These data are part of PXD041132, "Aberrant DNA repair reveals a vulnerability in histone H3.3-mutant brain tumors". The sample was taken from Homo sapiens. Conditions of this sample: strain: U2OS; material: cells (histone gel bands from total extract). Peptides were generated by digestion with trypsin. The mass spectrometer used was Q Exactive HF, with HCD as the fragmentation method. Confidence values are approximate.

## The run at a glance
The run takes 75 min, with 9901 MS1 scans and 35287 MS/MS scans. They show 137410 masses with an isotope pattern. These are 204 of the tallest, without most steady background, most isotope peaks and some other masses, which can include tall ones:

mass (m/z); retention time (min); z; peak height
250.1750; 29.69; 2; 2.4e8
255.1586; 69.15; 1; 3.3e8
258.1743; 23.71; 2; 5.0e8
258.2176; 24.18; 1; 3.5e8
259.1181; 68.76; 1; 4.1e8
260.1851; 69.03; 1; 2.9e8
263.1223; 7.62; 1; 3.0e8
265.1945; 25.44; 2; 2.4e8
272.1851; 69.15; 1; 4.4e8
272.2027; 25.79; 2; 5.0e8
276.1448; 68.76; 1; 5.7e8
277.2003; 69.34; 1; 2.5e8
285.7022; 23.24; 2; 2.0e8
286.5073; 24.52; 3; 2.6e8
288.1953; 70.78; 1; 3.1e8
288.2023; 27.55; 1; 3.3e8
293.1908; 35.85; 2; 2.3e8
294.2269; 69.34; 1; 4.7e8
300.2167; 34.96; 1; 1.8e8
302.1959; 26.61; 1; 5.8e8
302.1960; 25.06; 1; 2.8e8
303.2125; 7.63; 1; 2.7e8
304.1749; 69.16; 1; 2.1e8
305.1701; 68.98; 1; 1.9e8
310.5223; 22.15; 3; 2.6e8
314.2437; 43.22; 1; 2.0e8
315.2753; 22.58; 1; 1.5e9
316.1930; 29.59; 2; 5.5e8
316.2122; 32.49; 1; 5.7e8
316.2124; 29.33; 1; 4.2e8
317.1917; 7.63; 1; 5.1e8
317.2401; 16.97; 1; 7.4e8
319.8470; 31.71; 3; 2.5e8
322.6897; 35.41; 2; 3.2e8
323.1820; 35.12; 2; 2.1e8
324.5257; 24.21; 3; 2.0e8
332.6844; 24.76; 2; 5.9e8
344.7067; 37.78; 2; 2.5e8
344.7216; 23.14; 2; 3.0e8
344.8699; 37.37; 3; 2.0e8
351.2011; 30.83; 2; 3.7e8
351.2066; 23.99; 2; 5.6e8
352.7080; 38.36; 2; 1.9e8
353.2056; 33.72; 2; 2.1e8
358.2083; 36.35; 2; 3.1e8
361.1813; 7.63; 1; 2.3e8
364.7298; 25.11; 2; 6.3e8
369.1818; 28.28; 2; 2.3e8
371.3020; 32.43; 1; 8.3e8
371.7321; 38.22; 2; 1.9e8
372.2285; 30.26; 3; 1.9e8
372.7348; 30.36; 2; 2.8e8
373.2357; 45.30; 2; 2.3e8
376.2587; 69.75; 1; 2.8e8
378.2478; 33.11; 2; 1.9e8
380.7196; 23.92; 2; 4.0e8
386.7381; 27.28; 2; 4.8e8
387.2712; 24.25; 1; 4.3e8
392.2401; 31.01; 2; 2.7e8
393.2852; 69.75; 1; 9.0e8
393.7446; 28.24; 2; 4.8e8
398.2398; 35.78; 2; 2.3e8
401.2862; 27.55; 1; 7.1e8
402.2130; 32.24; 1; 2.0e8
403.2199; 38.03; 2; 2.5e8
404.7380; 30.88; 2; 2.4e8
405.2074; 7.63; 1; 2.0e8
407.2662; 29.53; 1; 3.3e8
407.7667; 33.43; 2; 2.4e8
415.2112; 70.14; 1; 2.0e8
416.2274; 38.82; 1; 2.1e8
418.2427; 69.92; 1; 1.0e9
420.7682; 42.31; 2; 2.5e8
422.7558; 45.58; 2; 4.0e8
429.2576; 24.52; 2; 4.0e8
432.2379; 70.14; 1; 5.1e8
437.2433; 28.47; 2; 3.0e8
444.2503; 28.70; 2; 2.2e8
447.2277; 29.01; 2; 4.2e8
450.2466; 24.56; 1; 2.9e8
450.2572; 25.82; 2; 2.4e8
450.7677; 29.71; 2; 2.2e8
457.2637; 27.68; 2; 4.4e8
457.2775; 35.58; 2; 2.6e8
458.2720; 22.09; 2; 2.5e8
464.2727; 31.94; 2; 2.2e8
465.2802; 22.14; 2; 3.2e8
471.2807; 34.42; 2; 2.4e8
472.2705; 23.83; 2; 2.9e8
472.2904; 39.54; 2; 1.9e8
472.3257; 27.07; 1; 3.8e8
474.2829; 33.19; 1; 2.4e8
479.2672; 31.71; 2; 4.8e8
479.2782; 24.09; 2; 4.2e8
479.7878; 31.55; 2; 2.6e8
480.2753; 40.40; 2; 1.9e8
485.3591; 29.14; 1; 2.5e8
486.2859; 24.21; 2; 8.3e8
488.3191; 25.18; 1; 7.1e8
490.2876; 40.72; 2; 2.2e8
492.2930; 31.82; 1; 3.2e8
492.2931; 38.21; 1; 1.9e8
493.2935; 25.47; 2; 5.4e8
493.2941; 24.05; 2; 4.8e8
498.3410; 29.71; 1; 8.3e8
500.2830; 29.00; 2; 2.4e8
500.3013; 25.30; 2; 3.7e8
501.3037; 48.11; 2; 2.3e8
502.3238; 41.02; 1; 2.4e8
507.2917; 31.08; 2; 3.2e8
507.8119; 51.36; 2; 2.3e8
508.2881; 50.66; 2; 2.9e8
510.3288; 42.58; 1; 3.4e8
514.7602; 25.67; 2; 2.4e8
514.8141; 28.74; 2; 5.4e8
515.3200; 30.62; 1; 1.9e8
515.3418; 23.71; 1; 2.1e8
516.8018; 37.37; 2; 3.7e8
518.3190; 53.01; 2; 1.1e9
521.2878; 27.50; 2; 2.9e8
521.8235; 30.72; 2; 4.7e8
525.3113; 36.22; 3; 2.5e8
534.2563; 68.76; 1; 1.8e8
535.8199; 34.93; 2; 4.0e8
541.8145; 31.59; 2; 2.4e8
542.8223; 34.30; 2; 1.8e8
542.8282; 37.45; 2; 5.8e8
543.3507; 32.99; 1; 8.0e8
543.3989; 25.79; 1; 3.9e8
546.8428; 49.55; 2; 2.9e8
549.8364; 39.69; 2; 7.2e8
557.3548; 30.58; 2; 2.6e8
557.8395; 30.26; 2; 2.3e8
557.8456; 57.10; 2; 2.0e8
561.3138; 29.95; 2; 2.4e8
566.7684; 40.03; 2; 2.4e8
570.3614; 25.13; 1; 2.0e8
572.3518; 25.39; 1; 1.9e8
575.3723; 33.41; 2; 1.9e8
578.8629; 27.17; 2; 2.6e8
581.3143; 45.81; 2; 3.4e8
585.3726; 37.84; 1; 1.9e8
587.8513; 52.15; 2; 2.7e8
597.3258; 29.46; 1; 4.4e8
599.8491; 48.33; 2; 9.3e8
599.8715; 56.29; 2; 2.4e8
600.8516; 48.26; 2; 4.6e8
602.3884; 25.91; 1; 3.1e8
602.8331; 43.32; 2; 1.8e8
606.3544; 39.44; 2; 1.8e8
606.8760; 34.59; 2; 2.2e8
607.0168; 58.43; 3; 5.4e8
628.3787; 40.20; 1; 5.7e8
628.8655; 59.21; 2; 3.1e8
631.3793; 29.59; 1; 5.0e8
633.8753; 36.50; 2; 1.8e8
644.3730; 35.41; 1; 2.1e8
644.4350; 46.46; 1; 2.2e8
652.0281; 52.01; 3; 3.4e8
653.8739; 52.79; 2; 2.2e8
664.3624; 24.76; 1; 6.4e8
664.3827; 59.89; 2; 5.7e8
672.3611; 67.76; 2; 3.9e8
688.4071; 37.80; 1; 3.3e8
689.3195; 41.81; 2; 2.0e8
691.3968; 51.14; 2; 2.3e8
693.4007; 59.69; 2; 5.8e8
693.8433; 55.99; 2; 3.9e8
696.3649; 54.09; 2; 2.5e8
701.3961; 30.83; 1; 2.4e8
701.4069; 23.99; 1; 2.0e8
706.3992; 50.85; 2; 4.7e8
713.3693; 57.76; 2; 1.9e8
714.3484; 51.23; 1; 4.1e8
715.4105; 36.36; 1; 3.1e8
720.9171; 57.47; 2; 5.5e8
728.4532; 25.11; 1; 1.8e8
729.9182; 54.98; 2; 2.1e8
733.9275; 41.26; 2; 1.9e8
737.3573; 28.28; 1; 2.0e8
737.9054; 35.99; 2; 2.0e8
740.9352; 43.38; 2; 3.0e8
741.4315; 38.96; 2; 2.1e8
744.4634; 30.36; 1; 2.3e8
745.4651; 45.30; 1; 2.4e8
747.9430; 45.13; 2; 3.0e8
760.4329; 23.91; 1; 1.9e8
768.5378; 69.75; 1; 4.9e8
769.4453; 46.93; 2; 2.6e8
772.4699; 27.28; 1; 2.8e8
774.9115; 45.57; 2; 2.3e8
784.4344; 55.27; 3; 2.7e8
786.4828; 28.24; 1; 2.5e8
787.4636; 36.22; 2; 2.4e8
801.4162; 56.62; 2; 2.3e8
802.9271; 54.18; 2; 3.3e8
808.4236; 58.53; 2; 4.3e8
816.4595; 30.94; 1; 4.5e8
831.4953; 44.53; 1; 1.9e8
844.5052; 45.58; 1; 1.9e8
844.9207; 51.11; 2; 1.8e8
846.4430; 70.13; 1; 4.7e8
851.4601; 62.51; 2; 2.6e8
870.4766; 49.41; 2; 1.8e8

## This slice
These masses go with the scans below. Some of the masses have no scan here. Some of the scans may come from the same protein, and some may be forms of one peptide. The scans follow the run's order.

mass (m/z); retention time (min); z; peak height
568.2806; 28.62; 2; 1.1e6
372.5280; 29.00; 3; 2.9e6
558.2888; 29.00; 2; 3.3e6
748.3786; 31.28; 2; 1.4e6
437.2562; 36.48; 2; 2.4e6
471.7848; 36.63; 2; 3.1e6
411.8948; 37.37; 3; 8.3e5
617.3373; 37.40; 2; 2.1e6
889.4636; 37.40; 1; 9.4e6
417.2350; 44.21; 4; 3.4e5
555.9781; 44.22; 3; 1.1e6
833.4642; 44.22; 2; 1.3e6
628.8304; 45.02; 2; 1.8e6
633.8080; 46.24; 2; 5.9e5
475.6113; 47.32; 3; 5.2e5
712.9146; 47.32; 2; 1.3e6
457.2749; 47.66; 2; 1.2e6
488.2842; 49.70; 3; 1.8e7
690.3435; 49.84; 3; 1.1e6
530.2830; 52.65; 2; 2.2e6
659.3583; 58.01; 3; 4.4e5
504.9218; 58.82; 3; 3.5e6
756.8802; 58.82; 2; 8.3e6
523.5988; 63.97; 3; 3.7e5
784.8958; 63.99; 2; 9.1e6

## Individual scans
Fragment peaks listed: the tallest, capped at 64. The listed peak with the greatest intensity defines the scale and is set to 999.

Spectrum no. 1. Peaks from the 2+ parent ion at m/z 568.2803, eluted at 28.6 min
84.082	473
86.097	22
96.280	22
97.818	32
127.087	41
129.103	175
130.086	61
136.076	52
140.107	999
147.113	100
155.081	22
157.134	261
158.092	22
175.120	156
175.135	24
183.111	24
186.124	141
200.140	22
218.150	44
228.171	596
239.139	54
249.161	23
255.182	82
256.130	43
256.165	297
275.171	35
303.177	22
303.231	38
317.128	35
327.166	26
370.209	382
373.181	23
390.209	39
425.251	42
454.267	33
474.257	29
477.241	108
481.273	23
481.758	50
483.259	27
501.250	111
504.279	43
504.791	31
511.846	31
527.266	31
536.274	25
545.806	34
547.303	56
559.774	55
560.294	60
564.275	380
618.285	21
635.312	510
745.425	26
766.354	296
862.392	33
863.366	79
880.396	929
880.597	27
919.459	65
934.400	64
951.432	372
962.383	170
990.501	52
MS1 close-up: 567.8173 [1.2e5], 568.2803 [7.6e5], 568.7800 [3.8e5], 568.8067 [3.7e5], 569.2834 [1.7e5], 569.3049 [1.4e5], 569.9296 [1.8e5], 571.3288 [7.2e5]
Fragment assignments: 880.40 y8, 228.17 a2, 635.31 y6, 370.21 b3, 564.28 y5, 951.43 y9, 256.17 b2, 766.35 y7, 157.13 a1, 175.12 y1, 501.25 b4, 477.24 y4, 863.37 y8-NH3, 934.40 y9-NH3, 559.77 precursor-NH3^2+, 239.14 b2-NH3, 390.21 y3, 317.13 int(ANM), 862.39 y8-H2O, 373.18 y3-NH3, 158.09 y1-NH3, 303.18 y2, 618.29 y6-NH3
Top hit: K[Propionyl]ANMASSSQR, 85%; alternatively [Propionyl]-KANMASSSQR, 5%
Same sequence; the site is what is uncertain.
Protein: Centrin-2 (CETN2, P41208)

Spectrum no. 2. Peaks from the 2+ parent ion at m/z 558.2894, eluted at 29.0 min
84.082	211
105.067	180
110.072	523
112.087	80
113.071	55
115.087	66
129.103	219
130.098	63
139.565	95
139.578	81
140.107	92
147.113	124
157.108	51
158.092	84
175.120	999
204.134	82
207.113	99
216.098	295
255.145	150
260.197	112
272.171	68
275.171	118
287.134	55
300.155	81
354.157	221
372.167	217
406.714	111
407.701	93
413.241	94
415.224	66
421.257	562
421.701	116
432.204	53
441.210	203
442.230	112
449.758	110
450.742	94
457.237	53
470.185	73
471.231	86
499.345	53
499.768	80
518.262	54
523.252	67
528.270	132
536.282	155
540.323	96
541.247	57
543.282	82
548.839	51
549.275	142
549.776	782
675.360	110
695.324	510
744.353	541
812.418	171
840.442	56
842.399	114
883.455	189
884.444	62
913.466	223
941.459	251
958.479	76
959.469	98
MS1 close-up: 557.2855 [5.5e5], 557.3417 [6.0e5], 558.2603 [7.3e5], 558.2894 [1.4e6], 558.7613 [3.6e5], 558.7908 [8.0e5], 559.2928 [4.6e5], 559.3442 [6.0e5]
Fragment assignments: 175.12 y1, 549.78 precursor-NH3^2+, 421.26 y3, 110.07 imm. H, 695.32 b6, 216.10 b2, 941.46 b8, 913.47 a8, 883.46 y7-NH3, 812.42 y6-NH3, 536.28 y4, 549.28 precursor-H2O^2+, 421.70 b7^2+, 842.40 b7, 442.23 y7-NH3^2+, 406.71 y6-NH3^2+, 675.36 y5-NH3, 450.74 y7^2+, 471.23 b8^2+, 158.09 y1-NH3, 112.09 imm. R-NH3, 415.22 y6^2+, 287.13 b3, 518.26 y4-H2O, 157.11 y1-H2O
Top hit: SQAHRDFVR, 99%
Protein: Methylosome protein WDR77 (WDR77, Q9BQA1)

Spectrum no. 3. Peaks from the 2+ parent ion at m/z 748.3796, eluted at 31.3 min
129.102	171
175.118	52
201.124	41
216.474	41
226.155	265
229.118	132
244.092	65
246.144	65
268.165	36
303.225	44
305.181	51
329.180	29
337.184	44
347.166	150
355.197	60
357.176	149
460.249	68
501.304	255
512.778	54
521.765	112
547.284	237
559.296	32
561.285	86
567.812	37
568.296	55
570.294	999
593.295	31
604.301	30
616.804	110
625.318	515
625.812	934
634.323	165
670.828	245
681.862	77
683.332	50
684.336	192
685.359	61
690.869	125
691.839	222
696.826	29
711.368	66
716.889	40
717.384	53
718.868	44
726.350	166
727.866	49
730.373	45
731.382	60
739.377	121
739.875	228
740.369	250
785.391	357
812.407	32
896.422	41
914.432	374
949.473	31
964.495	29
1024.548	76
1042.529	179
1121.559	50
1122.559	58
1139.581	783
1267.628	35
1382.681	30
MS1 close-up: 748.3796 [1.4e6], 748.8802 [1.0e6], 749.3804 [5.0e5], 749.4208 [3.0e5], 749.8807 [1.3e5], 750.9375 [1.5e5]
Fragment assignments: 570.29 y10^2+, 625.81 y11-NH3^2+, 1139.58 y10, 625.32 y11-H2O^2+, 914.43 y8, 785.39 y7, 226.16 int(PK), 547.28 y5, 739.88 precursor-NH3^2+, 691.84 y12^2+, 684.34 y6, 1042.53 y9, 634.32 y11^2+, 347.17 y3, 357.18 b3, 229.12 b2, 739.38 precursor-H2O^2+, 521.77 y9^2+, 561.29 y10-H2O^2+, 681.86 b12^2+, 460.25 y4, 711.37 b6, 244.09 int(DQ), 355.20 int(PKE), 1122.56 y10-NH3, 683.33 y12-NH3^2+, 1121.56 y10-H2O, 337.18 int(PKE-H2O), 896.42 y8-H2O, 201.12 a2, 1267.63 y11, 812.41 b7, 949.47 b8, 1382.68 y12, 329.18 a3
Top hit: IDQPKETHSIGRD, 99%
Protein: Ester hydrolase C11orf54 (C11orf54, Q9H0W9)

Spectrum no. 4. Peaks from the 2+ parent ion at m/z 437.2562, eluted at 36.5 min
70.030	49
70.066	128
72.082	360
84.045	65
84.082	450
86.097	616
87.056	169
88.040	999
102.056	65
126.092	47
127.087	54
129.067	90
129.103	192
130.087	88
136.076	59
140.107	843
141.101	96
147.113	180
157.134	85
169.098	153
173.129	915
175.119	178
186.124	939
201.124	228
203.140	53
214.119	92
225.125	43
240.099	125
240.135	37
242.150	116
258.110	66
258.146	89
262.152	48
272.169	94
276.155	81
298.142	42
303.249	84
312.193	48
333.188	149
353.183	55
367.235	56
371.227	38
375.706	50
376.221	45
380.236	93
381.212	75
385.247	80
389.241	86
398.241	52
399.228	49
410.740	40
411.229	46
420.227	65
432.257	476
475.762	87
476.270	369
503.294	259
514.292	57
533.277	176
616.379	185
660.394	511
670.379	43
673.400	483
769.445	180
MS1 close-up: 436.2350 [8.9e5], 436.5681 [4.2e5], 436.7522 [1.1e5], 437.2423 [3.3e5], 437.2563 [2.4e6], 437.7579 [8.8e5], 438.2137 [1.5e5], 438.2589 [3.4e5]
Fragment assignments: 186.12 a2, 86.10 imm. L/I, 660.39 y5, 84.08 imm. K-NH3, 476.27 y4, 72.08 imm. V, 129.10 y1-H2O, 147.11 y1, 87.06 a1, 380.24 y6^2+, 214.12 b2, 258.15 y2-H2O, 130.09 y1-NH3, 389.24 y3, 276.16 y2, 385.25 int(K[Propionyl]SL), 381.21 b3-NH3, 84.05 imm. E-H2O, 102.06 imm. E, 514.29 int(K[Propionyl]SLE), 367.24 int(K[Propionyl]SL-H2O), 398.24 b3, 371.23 y3-H2O
Top hit: NVK[Propionyl]SLEK, 90%
Protein: Small ribosomal subunit protein uS10 (RPS20, P60866)

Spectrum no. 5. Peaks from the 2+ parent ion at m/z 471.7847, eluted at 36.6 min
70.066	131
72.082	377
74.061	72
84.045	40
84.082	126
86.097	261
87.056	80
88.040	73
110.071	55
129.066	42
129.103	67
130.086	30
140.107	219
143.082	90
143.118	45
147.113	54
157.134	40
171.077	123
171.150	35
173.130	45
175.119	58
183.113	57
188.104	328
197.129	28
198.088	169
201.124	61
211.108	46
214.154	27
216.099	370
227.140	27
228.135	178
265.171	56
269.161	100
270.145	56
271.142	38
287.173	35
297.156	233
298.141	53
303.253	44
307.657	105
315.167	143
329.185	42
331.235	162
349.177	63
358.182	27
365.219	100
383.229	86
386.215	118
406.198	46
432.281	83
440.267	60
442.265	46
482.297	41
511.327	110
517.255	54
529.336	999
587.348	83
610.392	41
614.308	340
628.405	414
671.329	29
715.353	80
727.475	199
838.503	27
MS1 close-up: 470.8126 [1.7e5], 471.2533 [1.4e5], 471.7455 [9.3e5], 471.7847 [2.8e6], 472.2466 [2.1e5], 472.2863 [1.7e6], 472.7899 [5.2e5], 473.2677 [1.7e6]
Fragment assignments: 529.34 y4, 628.41 y5, 72.08 imm. V, 216.10 b2, 188.10 a2, 297.16 b3-H2O, 727.48 y6, 198.09 b2-H2O, 331.24 y2, 315.17 b3, 70.07 imm. P, 84.08 imm. K-NH3, 511.33 y4-H2O, 365.22 int(PTK[Propionyl]-H2O), 383.23 int(PTK[Propionyl]), 432.28 y3, 87.06 a1, 74.06 imm. T, 129.10 y1-H2O, 201.12 int(TV), 183.11 int(TV-H2O), 265.17 y4^2+, 147.11 y1, 298.14 b3-NH3, 173.13 int(TV-CO), 482.30 int(VPTK[Propionyl]), 610.39 y5-H2O, 287.17 a3, 130.09 y1-NH3, 197.13 int(VP)
Top hit: NTVVPTK[Propionyl]K, 90%
Protein: Endoplasmic reticulum chaperone BiP (HSPA5, P11021)

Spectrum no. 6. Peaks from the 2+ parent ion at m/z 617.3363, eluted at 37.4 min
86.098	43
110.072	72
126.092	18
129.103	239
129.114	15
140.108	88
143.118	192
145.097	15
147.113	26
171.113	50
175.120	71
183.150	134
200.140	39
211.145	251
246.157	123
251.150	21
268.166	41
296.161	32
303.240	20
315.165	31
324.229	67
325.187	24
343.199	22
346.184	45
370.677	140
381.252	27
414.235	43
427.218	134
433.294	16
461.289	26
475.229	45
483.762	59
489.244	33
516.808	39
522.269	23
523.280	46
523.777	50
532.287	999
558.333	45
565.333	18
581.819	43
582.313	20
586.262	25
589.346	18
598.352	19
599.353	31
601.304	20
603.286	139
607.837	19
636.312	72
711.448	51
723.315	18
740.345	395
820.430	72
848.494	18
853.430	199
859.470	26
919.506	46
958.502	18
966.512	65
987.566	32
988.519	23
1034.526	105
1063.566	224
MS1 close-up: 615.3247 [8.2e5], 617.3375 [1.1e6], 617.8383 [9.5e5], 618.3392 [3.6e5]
Fragment assignments: 532.29 y9^2+, 740.35 y6, 211.15 int(PL), 1063.57 y9, 853.43 y7, 143.12 a2, 370.68 y6^2+, 603.29 y5, 183.15 int(PL-CO), 427.22 y7^2+, 110.07 imm. H, 175.12 y1, 324.23 int(PLI), 966.51 y8, 483.76 y8^2+, 523.78 y9-NH3^2+, 171.11 b2, 523.28 y9-H2O^2+, 475.23 y4, 346.18 y3, 581.82 y10^2+, 86.10 imm. L/I, 268.17 b3, 381.25 b4, 461.29 int(PLIH), 586.26 y5-NH3, 251.15 int(IH), 589.35 int(PLIHQ), 723.32 y6-NH3, 129.11 imm. R
Top hit: AVPLIHQEGNR, 99%
Protein: AH receptor-interacting protein (AIP, O00170)

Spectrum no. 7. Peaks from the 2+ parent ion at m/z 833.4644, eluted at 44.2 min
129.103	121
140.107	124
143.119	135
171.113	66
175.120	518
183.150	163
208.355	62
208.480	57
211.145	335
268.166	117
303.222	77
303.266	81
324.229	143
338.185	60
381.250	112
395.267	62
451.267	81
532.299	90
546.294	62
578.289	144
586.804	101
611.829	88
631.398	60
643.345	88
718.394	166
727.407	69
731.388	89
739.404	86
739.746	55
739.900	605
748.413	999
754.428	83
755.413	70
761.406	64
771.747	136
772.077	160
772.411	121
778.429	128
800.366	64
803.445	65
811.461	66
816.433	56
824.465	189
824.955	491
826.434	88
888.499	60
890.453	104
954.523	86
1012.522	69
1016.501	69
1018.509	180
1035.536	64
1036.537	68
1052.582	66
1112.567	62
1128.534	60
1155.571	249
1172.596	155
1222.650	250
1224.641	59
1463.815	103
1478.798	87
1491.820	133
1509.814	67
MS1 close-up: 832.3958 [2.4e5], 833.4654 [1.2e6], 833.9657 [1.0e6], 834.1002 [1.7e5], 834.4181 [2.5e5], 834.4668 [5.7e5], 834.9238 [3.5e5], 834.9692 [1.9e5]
Compared with scan 6, this peptide measures about 432.26 Da heavier. The peaks in common include scan 6's b2, b3, b4 and y1. Shifted by that mass, divided by the ion's charge: that scan's y3 to 778.43 (y6 here), y5 to 1035.54 (y8 here), y6 to 1172.60 (y9 here), y6^2+ to 586.80 (y9^2+ here), y7^2+ to 643.35 (y10^2+ here).
Fragment assignments: 748.41 y12^2+, 739.90 y12-NH3^2+, 175.12 y1, 824.96 precursor-NH3^2+, 211.15 int(PL), 1155.57 y9-NH3, 824.47 precursor-H2O^2+, 1018.51 y8-NH3, 718.39 int(PLIHQE), 183.15 int(PL-CO), 1172.60 y9, 578.29 y9-NH3^2+, 324.23 int(PLI), 143.12 a2, 1491.82 b13, 778.43 y6, 268.17 b3, 381.25 b4, 890.45 y7-NH3, 1463.82 a13, 586.80 y9^2+, 643.35 y10^2+, 1478.80 y12-NH3, 739.40 y12-H2O^2+, 451.27 y3, 1036.54 y8 isotope, 171.11 b2, 1035.54 y8, 761.41 y6-NH3, 338.19 y2, 631.40 b6, 888.50 b8
Top hit: AVPLIHQEGNRLYR, 99%
Protein: AH receptor-interacting protein (AIP, O00170)

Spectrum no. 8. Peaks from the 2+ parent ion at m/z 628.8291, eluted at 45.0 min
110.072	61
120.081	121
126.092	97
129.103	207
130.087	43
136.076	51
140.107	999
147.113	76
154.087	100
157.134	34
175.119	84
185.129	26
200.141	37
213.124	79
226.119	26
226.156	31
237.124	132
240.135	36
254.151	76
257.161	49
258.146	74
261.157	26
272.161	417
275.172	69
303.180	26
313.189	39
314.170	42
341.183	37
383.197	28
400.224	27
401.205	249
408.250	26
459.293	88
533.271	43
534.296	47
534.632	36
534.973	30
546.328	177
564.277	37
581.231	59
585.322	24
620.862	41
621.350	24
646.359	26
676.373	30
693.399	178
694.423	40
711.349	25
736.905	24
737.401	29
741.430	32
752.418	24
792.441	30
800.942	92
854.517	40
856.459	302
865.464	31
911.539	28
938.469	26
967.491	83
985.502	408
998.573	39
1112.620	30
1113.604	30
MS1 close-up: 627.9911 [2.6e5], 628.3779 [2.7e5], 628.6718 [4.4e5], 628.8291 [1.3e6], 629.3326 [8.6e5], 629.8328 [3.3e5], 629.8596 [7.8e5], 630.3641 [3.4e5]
Fragment assignments: 272.16 b2, 985.50 y7, 856.46 y6, 401.21 b3, 129.10 y1-H2O, 693.40 y5, 546.33 y4, 120.08 imm. F, 459.29 y3, 967.49 y7-H2O, 254.15 b2-H2O, 147.11 y1, 258.15 y2-NH3, 275.17 y2, 136.08 imm. Y, 257.16 y2-H2O, 130.09 y1-NH3, 314.17 int(K[Propionyl]E), 313.19 int(K[Propionyl]Q), 564.28 b4, 676.37 y5-NH3, 383.20 b3-H2O, 585.32 y8^2+
Top hit: SK[Propionyl]EYFSK[Propionyl]QK, 90%
Protein: Peroxiredoxin-1 (PRDX1, Q06830)

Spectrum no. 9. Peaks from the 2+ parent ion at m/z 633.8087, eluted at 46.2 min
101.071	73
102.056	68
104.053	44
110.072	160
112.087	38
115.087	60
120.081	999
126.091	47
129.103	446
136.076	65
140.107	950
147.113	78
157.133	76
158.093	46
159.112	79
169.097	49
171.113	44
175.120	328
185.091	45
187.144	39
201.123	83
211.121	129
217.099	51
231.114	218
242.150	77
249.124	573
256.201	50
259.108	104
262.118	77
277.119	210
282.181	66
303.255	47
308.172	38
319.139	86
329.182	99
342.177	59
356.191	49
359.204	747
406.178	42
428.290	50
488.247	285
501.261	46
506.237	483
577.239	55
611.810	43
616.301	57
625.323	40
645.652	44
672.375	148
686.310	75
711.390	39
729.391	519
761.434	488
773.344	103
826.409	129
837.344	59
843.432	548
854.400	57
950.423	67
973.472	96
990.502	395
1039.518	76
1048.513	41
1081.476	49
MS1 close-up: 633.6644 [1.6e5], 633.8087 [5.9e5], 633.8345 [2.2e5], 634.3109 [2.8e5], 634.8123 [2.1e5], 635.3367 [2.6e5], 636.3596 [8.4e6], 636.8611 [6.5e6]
Fragment assignments: 120.08 imm. F, 359.20 y3, 249.12 a2, 843.43 y7, 729.39 y6, 990.50 y8, 175.12 y1, 488.25 y4, 277.12 b2, 672.38 y5, 826.41 y7-NH3, 259.11 b2-H2O, 973.47 y8-NH3, 319.14 int(FNG), 262.12 int(FN), 242.15 int(GK[Propionyl]), 102.06 a1, 342.18 y3-NH3, 577.24 b5-H2O, 356.19 y6-H2O^2+, 158.09 y1-NH3, 185.09 int(PS), 406.18 b3-H2O, 112.09 imm. R-NH3
Top hit: EFFNGK[Propionyl]EPSR, 90%
Protein: Endoplasmic reticulum chaperone BiP (HSPA5, P11021)

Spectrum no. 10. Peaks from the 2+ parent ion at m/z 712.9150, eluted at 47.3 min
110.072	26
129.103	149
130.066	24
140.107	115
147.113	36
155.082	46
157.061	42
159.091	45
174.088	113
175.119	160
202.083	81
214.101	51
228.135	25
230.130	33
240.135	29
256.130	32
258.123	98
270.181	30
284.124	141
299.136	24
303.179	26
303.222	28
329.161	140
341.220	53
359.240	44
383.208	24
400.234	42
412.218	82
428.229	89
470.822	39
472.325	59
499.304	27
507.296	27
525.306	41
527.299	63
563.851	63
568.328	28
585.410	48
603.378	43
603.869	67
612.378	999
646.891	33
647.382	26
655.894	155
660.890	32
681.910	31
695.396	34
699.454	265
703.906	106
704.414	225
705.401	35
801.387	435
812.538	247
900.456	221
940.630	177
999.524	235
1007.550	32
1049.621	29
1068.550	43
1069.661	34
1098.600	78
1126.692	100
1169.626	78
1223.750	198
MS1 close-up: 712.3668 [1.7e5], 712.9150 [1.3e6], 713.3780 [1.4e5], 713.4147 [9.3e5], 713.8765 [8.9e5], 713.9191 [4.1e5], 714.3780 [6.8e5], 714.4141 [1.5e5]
Fragment assignments: 612.38 y10^2+, 699.45 y5, 812.54 y6, 1223.75 y10, 940.63 y7, 175.12 y1, 655.89 y11^2+, 284.12 int(PGE), 174.09 a2, 703.91 precursor-H2O^2+, 1126.69 y9, 412.22 int(PGEK), 202.08 b2, 603.87 y10-NH3^2+, 563.85 y9^2+, 472.33 y3, 341.22 int(INL), 585.41 y4, 155.08 int(PG), 359.24 y2, 603.38 y10-H2O^2+, 525.31 int(PGEKI), 470.82 y7^2+, 646.89 y11-H2O^2+, 647.38 y11-NH3^2+, 228.14 int(IN), 299.14 b3
Top hit: NSPGEKINLLK[Propionyl]R, 90%
Protein: Interferon-inducible double-stranded RNA-dependent protein kinase activator A (PRKRA, O75569)

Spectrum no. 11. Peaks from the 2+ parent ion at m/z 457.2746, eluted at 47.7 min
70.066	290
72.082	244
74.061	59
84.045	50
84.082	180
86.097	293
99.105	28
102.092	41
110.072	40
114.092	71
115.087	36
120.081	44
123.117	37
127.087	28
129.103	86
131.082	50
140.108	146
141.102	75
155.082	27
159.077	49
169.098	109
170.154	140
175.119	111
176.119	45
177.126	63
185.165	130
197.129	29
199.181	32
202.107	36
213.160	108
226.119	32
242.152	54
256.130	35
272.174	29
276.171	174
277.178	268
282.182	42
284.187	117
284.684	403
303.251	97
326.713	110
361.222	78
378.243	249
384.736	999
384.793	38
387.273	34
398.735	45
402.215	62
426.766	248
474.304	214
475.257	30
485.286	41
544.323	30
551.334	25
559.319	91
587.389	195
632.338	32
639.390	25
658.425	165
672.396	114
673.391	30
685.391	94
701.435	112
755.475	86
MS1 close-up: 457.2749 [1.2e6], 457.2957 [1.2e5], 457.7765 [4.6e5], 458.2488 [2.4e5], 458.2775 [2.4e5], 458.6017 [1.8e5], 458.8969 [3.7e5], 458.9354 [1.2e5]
Fragment assignments: 86.10 imm. L/I, 70.07 imm. P, 378.24 y7^2+, 72.08 imm. V, 474.30 y4, 587.39 y5, 658.43 y6, 175.12 y1, 755.48 y7, 361.22 y3, 74.06 a1, 131.08 a2, 159.08 b2, 282.18 int(PAL), 256.13 b3, 226.12 int(GPA)
Top hit: TGPALLSVR, 90%
Protein: Glycine cleavage system H protein, mitochondrial (GCSH, P23434)

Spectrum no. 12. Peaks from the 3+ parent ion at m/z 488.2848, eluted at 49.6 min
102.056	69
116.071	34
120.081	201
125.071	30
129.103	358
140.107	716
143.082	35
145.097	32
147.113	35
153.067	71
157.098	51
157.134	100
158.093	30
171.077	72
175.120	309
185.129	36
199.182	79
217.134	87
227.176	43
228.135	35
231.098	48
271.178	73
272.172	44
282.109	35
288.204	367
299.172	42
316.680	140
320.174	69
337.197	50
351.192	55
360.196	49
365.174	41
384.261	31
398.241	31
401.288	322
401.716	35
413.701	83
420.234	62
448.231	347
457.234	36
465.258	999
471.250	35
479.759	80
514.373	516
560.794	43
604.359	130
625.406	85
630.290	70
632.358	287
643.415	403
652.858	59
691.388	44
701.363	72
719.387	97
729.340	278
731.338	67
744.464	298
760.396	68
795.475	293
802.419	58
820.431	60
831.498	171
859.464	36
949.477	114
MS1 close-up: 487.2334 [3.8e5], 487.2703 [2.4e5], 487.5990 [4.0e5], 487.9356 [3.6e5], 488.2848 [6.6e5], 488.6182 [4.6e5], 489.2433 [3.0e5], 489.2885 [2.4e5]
Fragment assignments: no ion series assigned
Top hit: unassigned

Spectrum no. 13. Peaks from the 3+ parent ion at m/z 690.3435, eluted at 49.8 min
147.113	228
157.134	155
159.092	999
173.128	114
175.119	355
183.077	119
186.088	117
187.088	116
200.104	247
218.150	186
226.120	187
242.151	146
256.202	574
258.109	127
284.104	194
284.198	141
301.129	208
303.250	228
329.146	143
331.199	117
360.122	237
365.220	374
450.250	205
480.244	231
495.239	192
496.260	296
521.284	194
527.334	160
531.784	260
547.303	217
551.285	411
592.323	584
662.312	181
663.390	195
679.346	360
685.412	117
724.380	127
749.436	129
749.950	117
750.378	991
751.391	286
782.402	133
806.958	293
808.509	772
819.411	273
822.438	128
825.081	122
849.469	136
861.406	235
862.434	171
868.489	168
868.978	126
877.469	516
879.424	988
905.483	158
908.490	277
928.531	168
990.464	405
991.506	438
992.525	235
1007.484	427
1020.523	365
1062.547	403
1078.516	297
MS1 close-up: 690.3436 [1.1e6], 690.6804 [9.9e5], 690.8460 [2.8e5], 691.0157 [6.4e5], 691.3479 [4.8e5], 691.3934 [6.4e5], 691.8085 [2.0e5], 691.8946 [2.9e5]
Fragment assignments: 159.09 imm. W, 750.38 y7, 879.42 y8, 592.32 b6, 877.47 b8, 991.51 b9, 1007.48 y9, 551.29 y5, 990.46 y9-NH3, 1062.55 b10, 365.22 y3, 679.35 y6, 1078.52 y10, 496.26 b9^2+, 531.78 b10^2+, 200.10 int(AQ), 861.41 y8-H2O, 480.24 y4, 147.11 y1, 301.13 int(WN), 450.25 b4, 521.28 b5, 495.24 y9-H2O^2+, 218.15 y2, 662.31 y6-NH3, 242.15 b2, 329.15 int(AQE), 258.11 int(QE), 186.09 int(NA)
Top hit: GK[Propionyl]AHAAVWNAQEAQADFAK, 90%
Protein: AH receptor-interacting protein (AIP, O00170)

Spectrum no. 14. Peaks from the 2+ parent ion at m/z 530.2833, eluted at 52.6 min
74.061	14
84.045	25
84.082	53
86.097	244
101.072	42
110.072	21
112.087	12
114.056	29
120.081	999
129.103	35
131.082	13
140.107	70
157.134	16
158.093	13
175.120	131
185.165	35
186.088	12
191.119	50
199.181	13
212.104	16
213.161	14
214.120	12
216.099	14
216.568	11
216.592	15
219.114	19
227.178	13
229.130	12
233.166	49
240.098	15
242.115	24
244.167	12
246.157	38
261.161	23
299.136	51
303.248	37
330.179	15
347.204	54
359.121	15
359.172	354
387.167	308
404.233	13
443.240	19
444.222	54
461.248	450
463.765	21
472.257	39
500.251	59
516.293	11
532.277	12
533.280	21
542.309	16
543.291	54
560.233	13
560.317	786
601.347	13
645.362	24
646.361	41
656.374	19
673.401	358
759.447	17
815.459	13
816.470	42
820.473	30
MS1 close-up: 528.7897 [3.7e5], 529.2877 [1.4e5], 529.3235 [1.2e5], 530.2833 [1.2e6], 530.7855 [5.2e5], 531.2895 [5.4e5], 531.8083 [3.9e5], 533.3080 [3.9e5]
Fragment assignments: 120.08 imm. F, 560.32 y5, 461.25 y4, 673.40 y6, 359.17 a4, 387.17 b4, 86.10 imm. L/I, 175.12 y1, 500.25 b5, 347.20 y3, 444.22 y4-NH3, 543.29 y5-NH3, 191.12 int(AF-CO), 233.17 int(FL-CO), 101.07 imm. Q, 472.26 a5, 246.16 y2, 185.17 int(LV-CO), 820.47 y7, 84.05 a1, 261.16 int(FL), 443.24 y4-H2O, 219.11 int(AF), 656.37 y6-NH3, 542.31 y5-H2O, 212.10 a3, 330.18 y3-NH3, 240.10 b3, 216.10 int(NT), 74.06 imm. T, 213.16 int(LV), 158.09 y1-NH3, 229.13 y2-NH3, 214.12 int(VN), 112.09 imm. R-NH3
Top hit: [Gln->pyro-Glu]-QGAFLVNTAR, 99%
Protein: C-terminal-binding protein 1 (CTBP1, Q13363)

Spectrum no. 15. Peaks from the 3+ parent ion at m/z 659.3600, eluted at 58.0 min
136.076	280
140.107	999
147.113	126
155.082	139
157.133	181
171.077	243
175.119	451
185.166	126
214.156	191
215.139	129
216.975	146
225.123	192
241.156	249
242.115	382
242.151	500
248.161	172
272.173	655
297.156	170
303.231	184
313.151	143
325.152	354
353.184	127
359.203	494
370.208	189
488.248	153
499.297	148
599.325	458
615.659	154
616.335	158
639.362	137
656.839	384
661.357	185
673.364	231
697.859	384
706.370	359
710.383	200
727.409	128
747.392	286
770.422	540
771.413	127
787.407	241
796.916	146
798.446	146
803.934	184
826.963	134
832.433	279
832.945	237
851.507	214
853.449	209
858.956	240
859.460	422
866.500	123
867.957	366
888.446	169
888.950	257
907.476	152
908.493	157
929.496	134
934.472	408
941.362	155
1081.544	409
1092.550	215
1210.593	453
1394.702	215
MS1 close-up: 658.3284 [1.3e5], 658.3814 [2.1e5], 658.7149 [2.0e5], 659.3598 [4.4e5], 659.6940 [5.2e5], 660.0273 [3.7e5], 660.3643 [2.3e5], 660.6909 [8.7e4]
Relative to scan 9, the neutral mass is about 709.46 Da heavier. Recurring here: scan 9's y1, y3 and y4.
Fragment assignments: 242.15 b2, 359.20 y3, 599.33 y5-NH3, 1210.59 y10, 175.12 y1, 859.46 y14-NH3^2+, 1081.54 y9, 934.47 y8, 697.86 y11^2+, 867.96 y14^2+, 747.39 y12^2+, 787.41 y7, 858.96 y14-H2O^2+, 673.36 y6, 1394.70 y11, 225.12 b2-NH3, 214.16 a2, 370.21 b3, 803.93 y13^2+, 616.34 y5, 488.25 y4, 353.18 b3-NH3
Top hit: IQQLVK[Propionyl]EFFNGKEPSR, 90%
Protein: Endoplasmic reticulum chaperone BiP (HSPA5, P11021)

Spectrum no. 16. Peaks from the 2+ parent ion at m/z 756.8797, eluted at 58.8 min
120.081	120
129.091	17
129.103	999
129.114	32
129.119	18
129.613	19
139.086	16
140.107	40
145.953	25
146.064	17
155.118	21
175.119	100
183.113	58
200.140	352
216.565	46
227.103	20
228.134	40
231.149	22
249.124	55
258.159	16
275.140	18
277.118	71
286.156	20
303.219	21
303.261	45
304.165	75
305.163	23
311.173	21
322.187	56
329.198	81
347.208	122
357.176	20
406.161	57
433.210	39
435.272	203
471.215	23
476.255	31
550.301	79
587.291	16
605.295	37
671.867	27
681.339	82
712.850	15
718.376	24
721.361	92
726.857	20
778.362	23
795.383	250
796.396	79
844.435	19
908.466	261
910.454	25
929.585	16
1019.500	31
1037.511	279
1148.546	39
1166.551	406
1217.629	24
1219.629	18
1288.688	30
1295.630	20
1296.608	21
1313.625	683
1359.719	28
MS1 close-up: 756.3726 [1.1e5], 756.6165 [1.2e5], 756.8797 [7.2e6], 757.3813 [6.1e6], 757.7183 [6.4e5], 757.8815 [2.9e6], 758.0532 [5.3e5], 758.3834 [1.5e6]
Fragment assignments: 1313.63 y10, 1166.55 y9, 200.14 b2, 1037.51 y8, 908.47 y7, 795.38 y6, 435.27 y3, 347.21 b3, 120.08 imm. F, 175.12 y1, 721.36 y11^2+, 681.34 y5, 329.20 b3-H2O, 550.30 y4, 277.12 int(FE), 183.11 b2-NH3, 406.16 int(FEE), 322.19 y2, 249.12 int(FE-CO), 228.13 int(LN), 1148.55 y9-H2O, 605.30 b5, 129.11 imm. R, 476.26 b4, 1019.50 y8-H2O, 718.38 b6, 305.16 y2-NH3, 778.36 y6-NH3, 357.18 int(ELN), 712.85 y11-NH3^2+
Top hit: AKFEELNMDLFR, 99%
Protein: Endoplasmic reticulum chaperone BiP (HSPA5, P11021)

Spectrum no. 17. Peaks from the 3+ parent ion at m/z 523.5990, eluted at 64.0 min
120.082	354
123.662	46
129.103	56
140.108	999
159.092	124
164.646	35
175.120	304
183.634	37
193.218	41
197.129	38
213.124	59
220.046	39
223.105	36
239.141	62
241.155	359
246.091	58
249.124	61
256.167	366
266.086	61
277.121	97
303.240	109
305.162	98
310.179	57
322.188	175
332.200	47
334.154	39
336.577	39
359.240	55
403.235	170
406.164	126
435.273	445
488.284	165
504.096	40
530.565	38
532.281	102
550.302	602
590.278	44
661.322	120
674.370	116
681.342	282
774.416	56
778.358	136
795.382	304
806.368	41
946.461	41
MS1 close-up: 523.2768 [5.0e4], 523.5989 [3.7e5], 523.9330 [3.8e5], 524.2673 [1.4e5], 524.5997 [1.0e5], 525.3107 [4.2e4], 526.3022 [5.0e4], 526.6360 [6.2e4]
Against scan 16, this peptide measures about 56.03 Da heavier. Shared peaks include that scan's y1, y2, y3, y4, y5 and y6. Shifted by that mass: that scan's b2 to 256.17, b3 to 403.24, b4 to 532.28, b5 to 661.32.
Fragment assignments: 550.30 y4, 435.27 y3, 256.17 b2, 120.08 imm. F, 175.12 y1, 795.38 y6, 681.34 y5, 322.19 y2, 403.24 b3, 778.36 y6-NH3, 406.16 int(FEE), 661.32 b5, 532.28 b4, 305.16 y2-NH3, 277.12 int(FE), 239.14 b2-NH3, 249.12 int(FE-CO), 246.09 int(NM), 332.20 int(K[Propionyl]F)
Top hit: AK[Propionyl]FEELNMDLFR, 90%
Protein: Endoplasmic reticulum chaperone BiP (HSPA5, P11021)

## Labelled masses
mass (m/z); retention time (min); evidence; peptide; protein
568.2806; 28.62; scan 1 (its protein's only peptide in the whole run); K[Propionyl]ANMASSSQR (site uncertain); CETN2 (rests on one peptide)
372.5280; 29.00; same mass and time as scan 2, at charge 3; SQAHRDFVR; WDR77
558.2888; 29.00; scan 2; SQAHRDFVR; WDR77
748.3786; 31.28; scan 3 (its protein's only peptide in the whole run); IDQPKETHSIGRD; C11orf54 (rests on one peptide)
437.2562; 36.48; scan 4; NVK[Propionyl]SLEK; RPS20
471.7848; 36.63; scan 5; NTVVPTK[Propionyl]K; HSPA5
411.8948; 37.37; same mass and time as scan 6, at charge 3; AVPLIHQEGNR; AIP
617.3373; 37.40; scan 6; AVPLIHQEGNR; AIP
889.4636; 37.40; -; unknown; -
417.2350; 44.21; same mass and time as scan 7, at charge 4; AVPLIHQEGNRLYR; AIP
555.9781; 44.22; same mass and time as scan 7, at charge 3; AVPLIHQEGNRLYR; AIP
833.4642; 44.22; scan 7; AVPLIHQEGNRLYR; AIP
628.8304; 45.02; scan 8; SK[Propionyl]EYFSK[Propionyl]QK; PRDX1
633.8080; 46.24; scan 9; EFFNGK[Propionyl]EPSR; HSPA5
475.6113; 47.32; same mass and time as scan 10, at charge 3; NSPGEKINLLK[Propionyl]R; PRKRA
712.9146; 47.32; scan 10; NSPGEKINLLK[Propionyl]R; PRKRA
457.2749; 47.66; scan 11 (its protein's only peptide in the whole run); TGPALLSVR; GCSH (rests on one peptide)
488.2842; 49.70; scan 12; unknown; -
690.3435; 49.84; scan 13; GK[Propionyl]AHAAVWNAQEAQADFAK; AIP
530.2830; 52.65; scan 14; [Gln->pyro-Glu]-QGAFLVNTAR; CTBP1
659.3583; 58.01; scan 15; IQQLVK[Propionyl]EFFNGKEPSR; HSPA5
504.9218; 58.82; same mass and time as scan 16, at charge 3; AKFEELNMDLFR; HSPA5
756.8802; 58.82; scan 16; AKFEELNMDLFR; HSPA5
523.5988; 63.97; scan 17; AK[Propionyl]FEELNMDLFR; HSPA5
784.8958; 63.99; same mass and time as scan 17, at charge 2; AK[Propionyl]FEELNMDLFR; HSPA5

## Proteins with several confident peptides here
- Scans 5, 9, 15, 16 and 17: 4 peptides of Endoplasmic reticulum chaperone BiP (HSPA5, P11021). These scans cover residues 325-336, 371-386 and 440-447 of its 654 residues.
- Scans 6, 7 and 13: 3 peptides of AH receptor-interacting protein (AIP, O00170). These scans cover residues 178-191 and 272-290 of its 330 residues.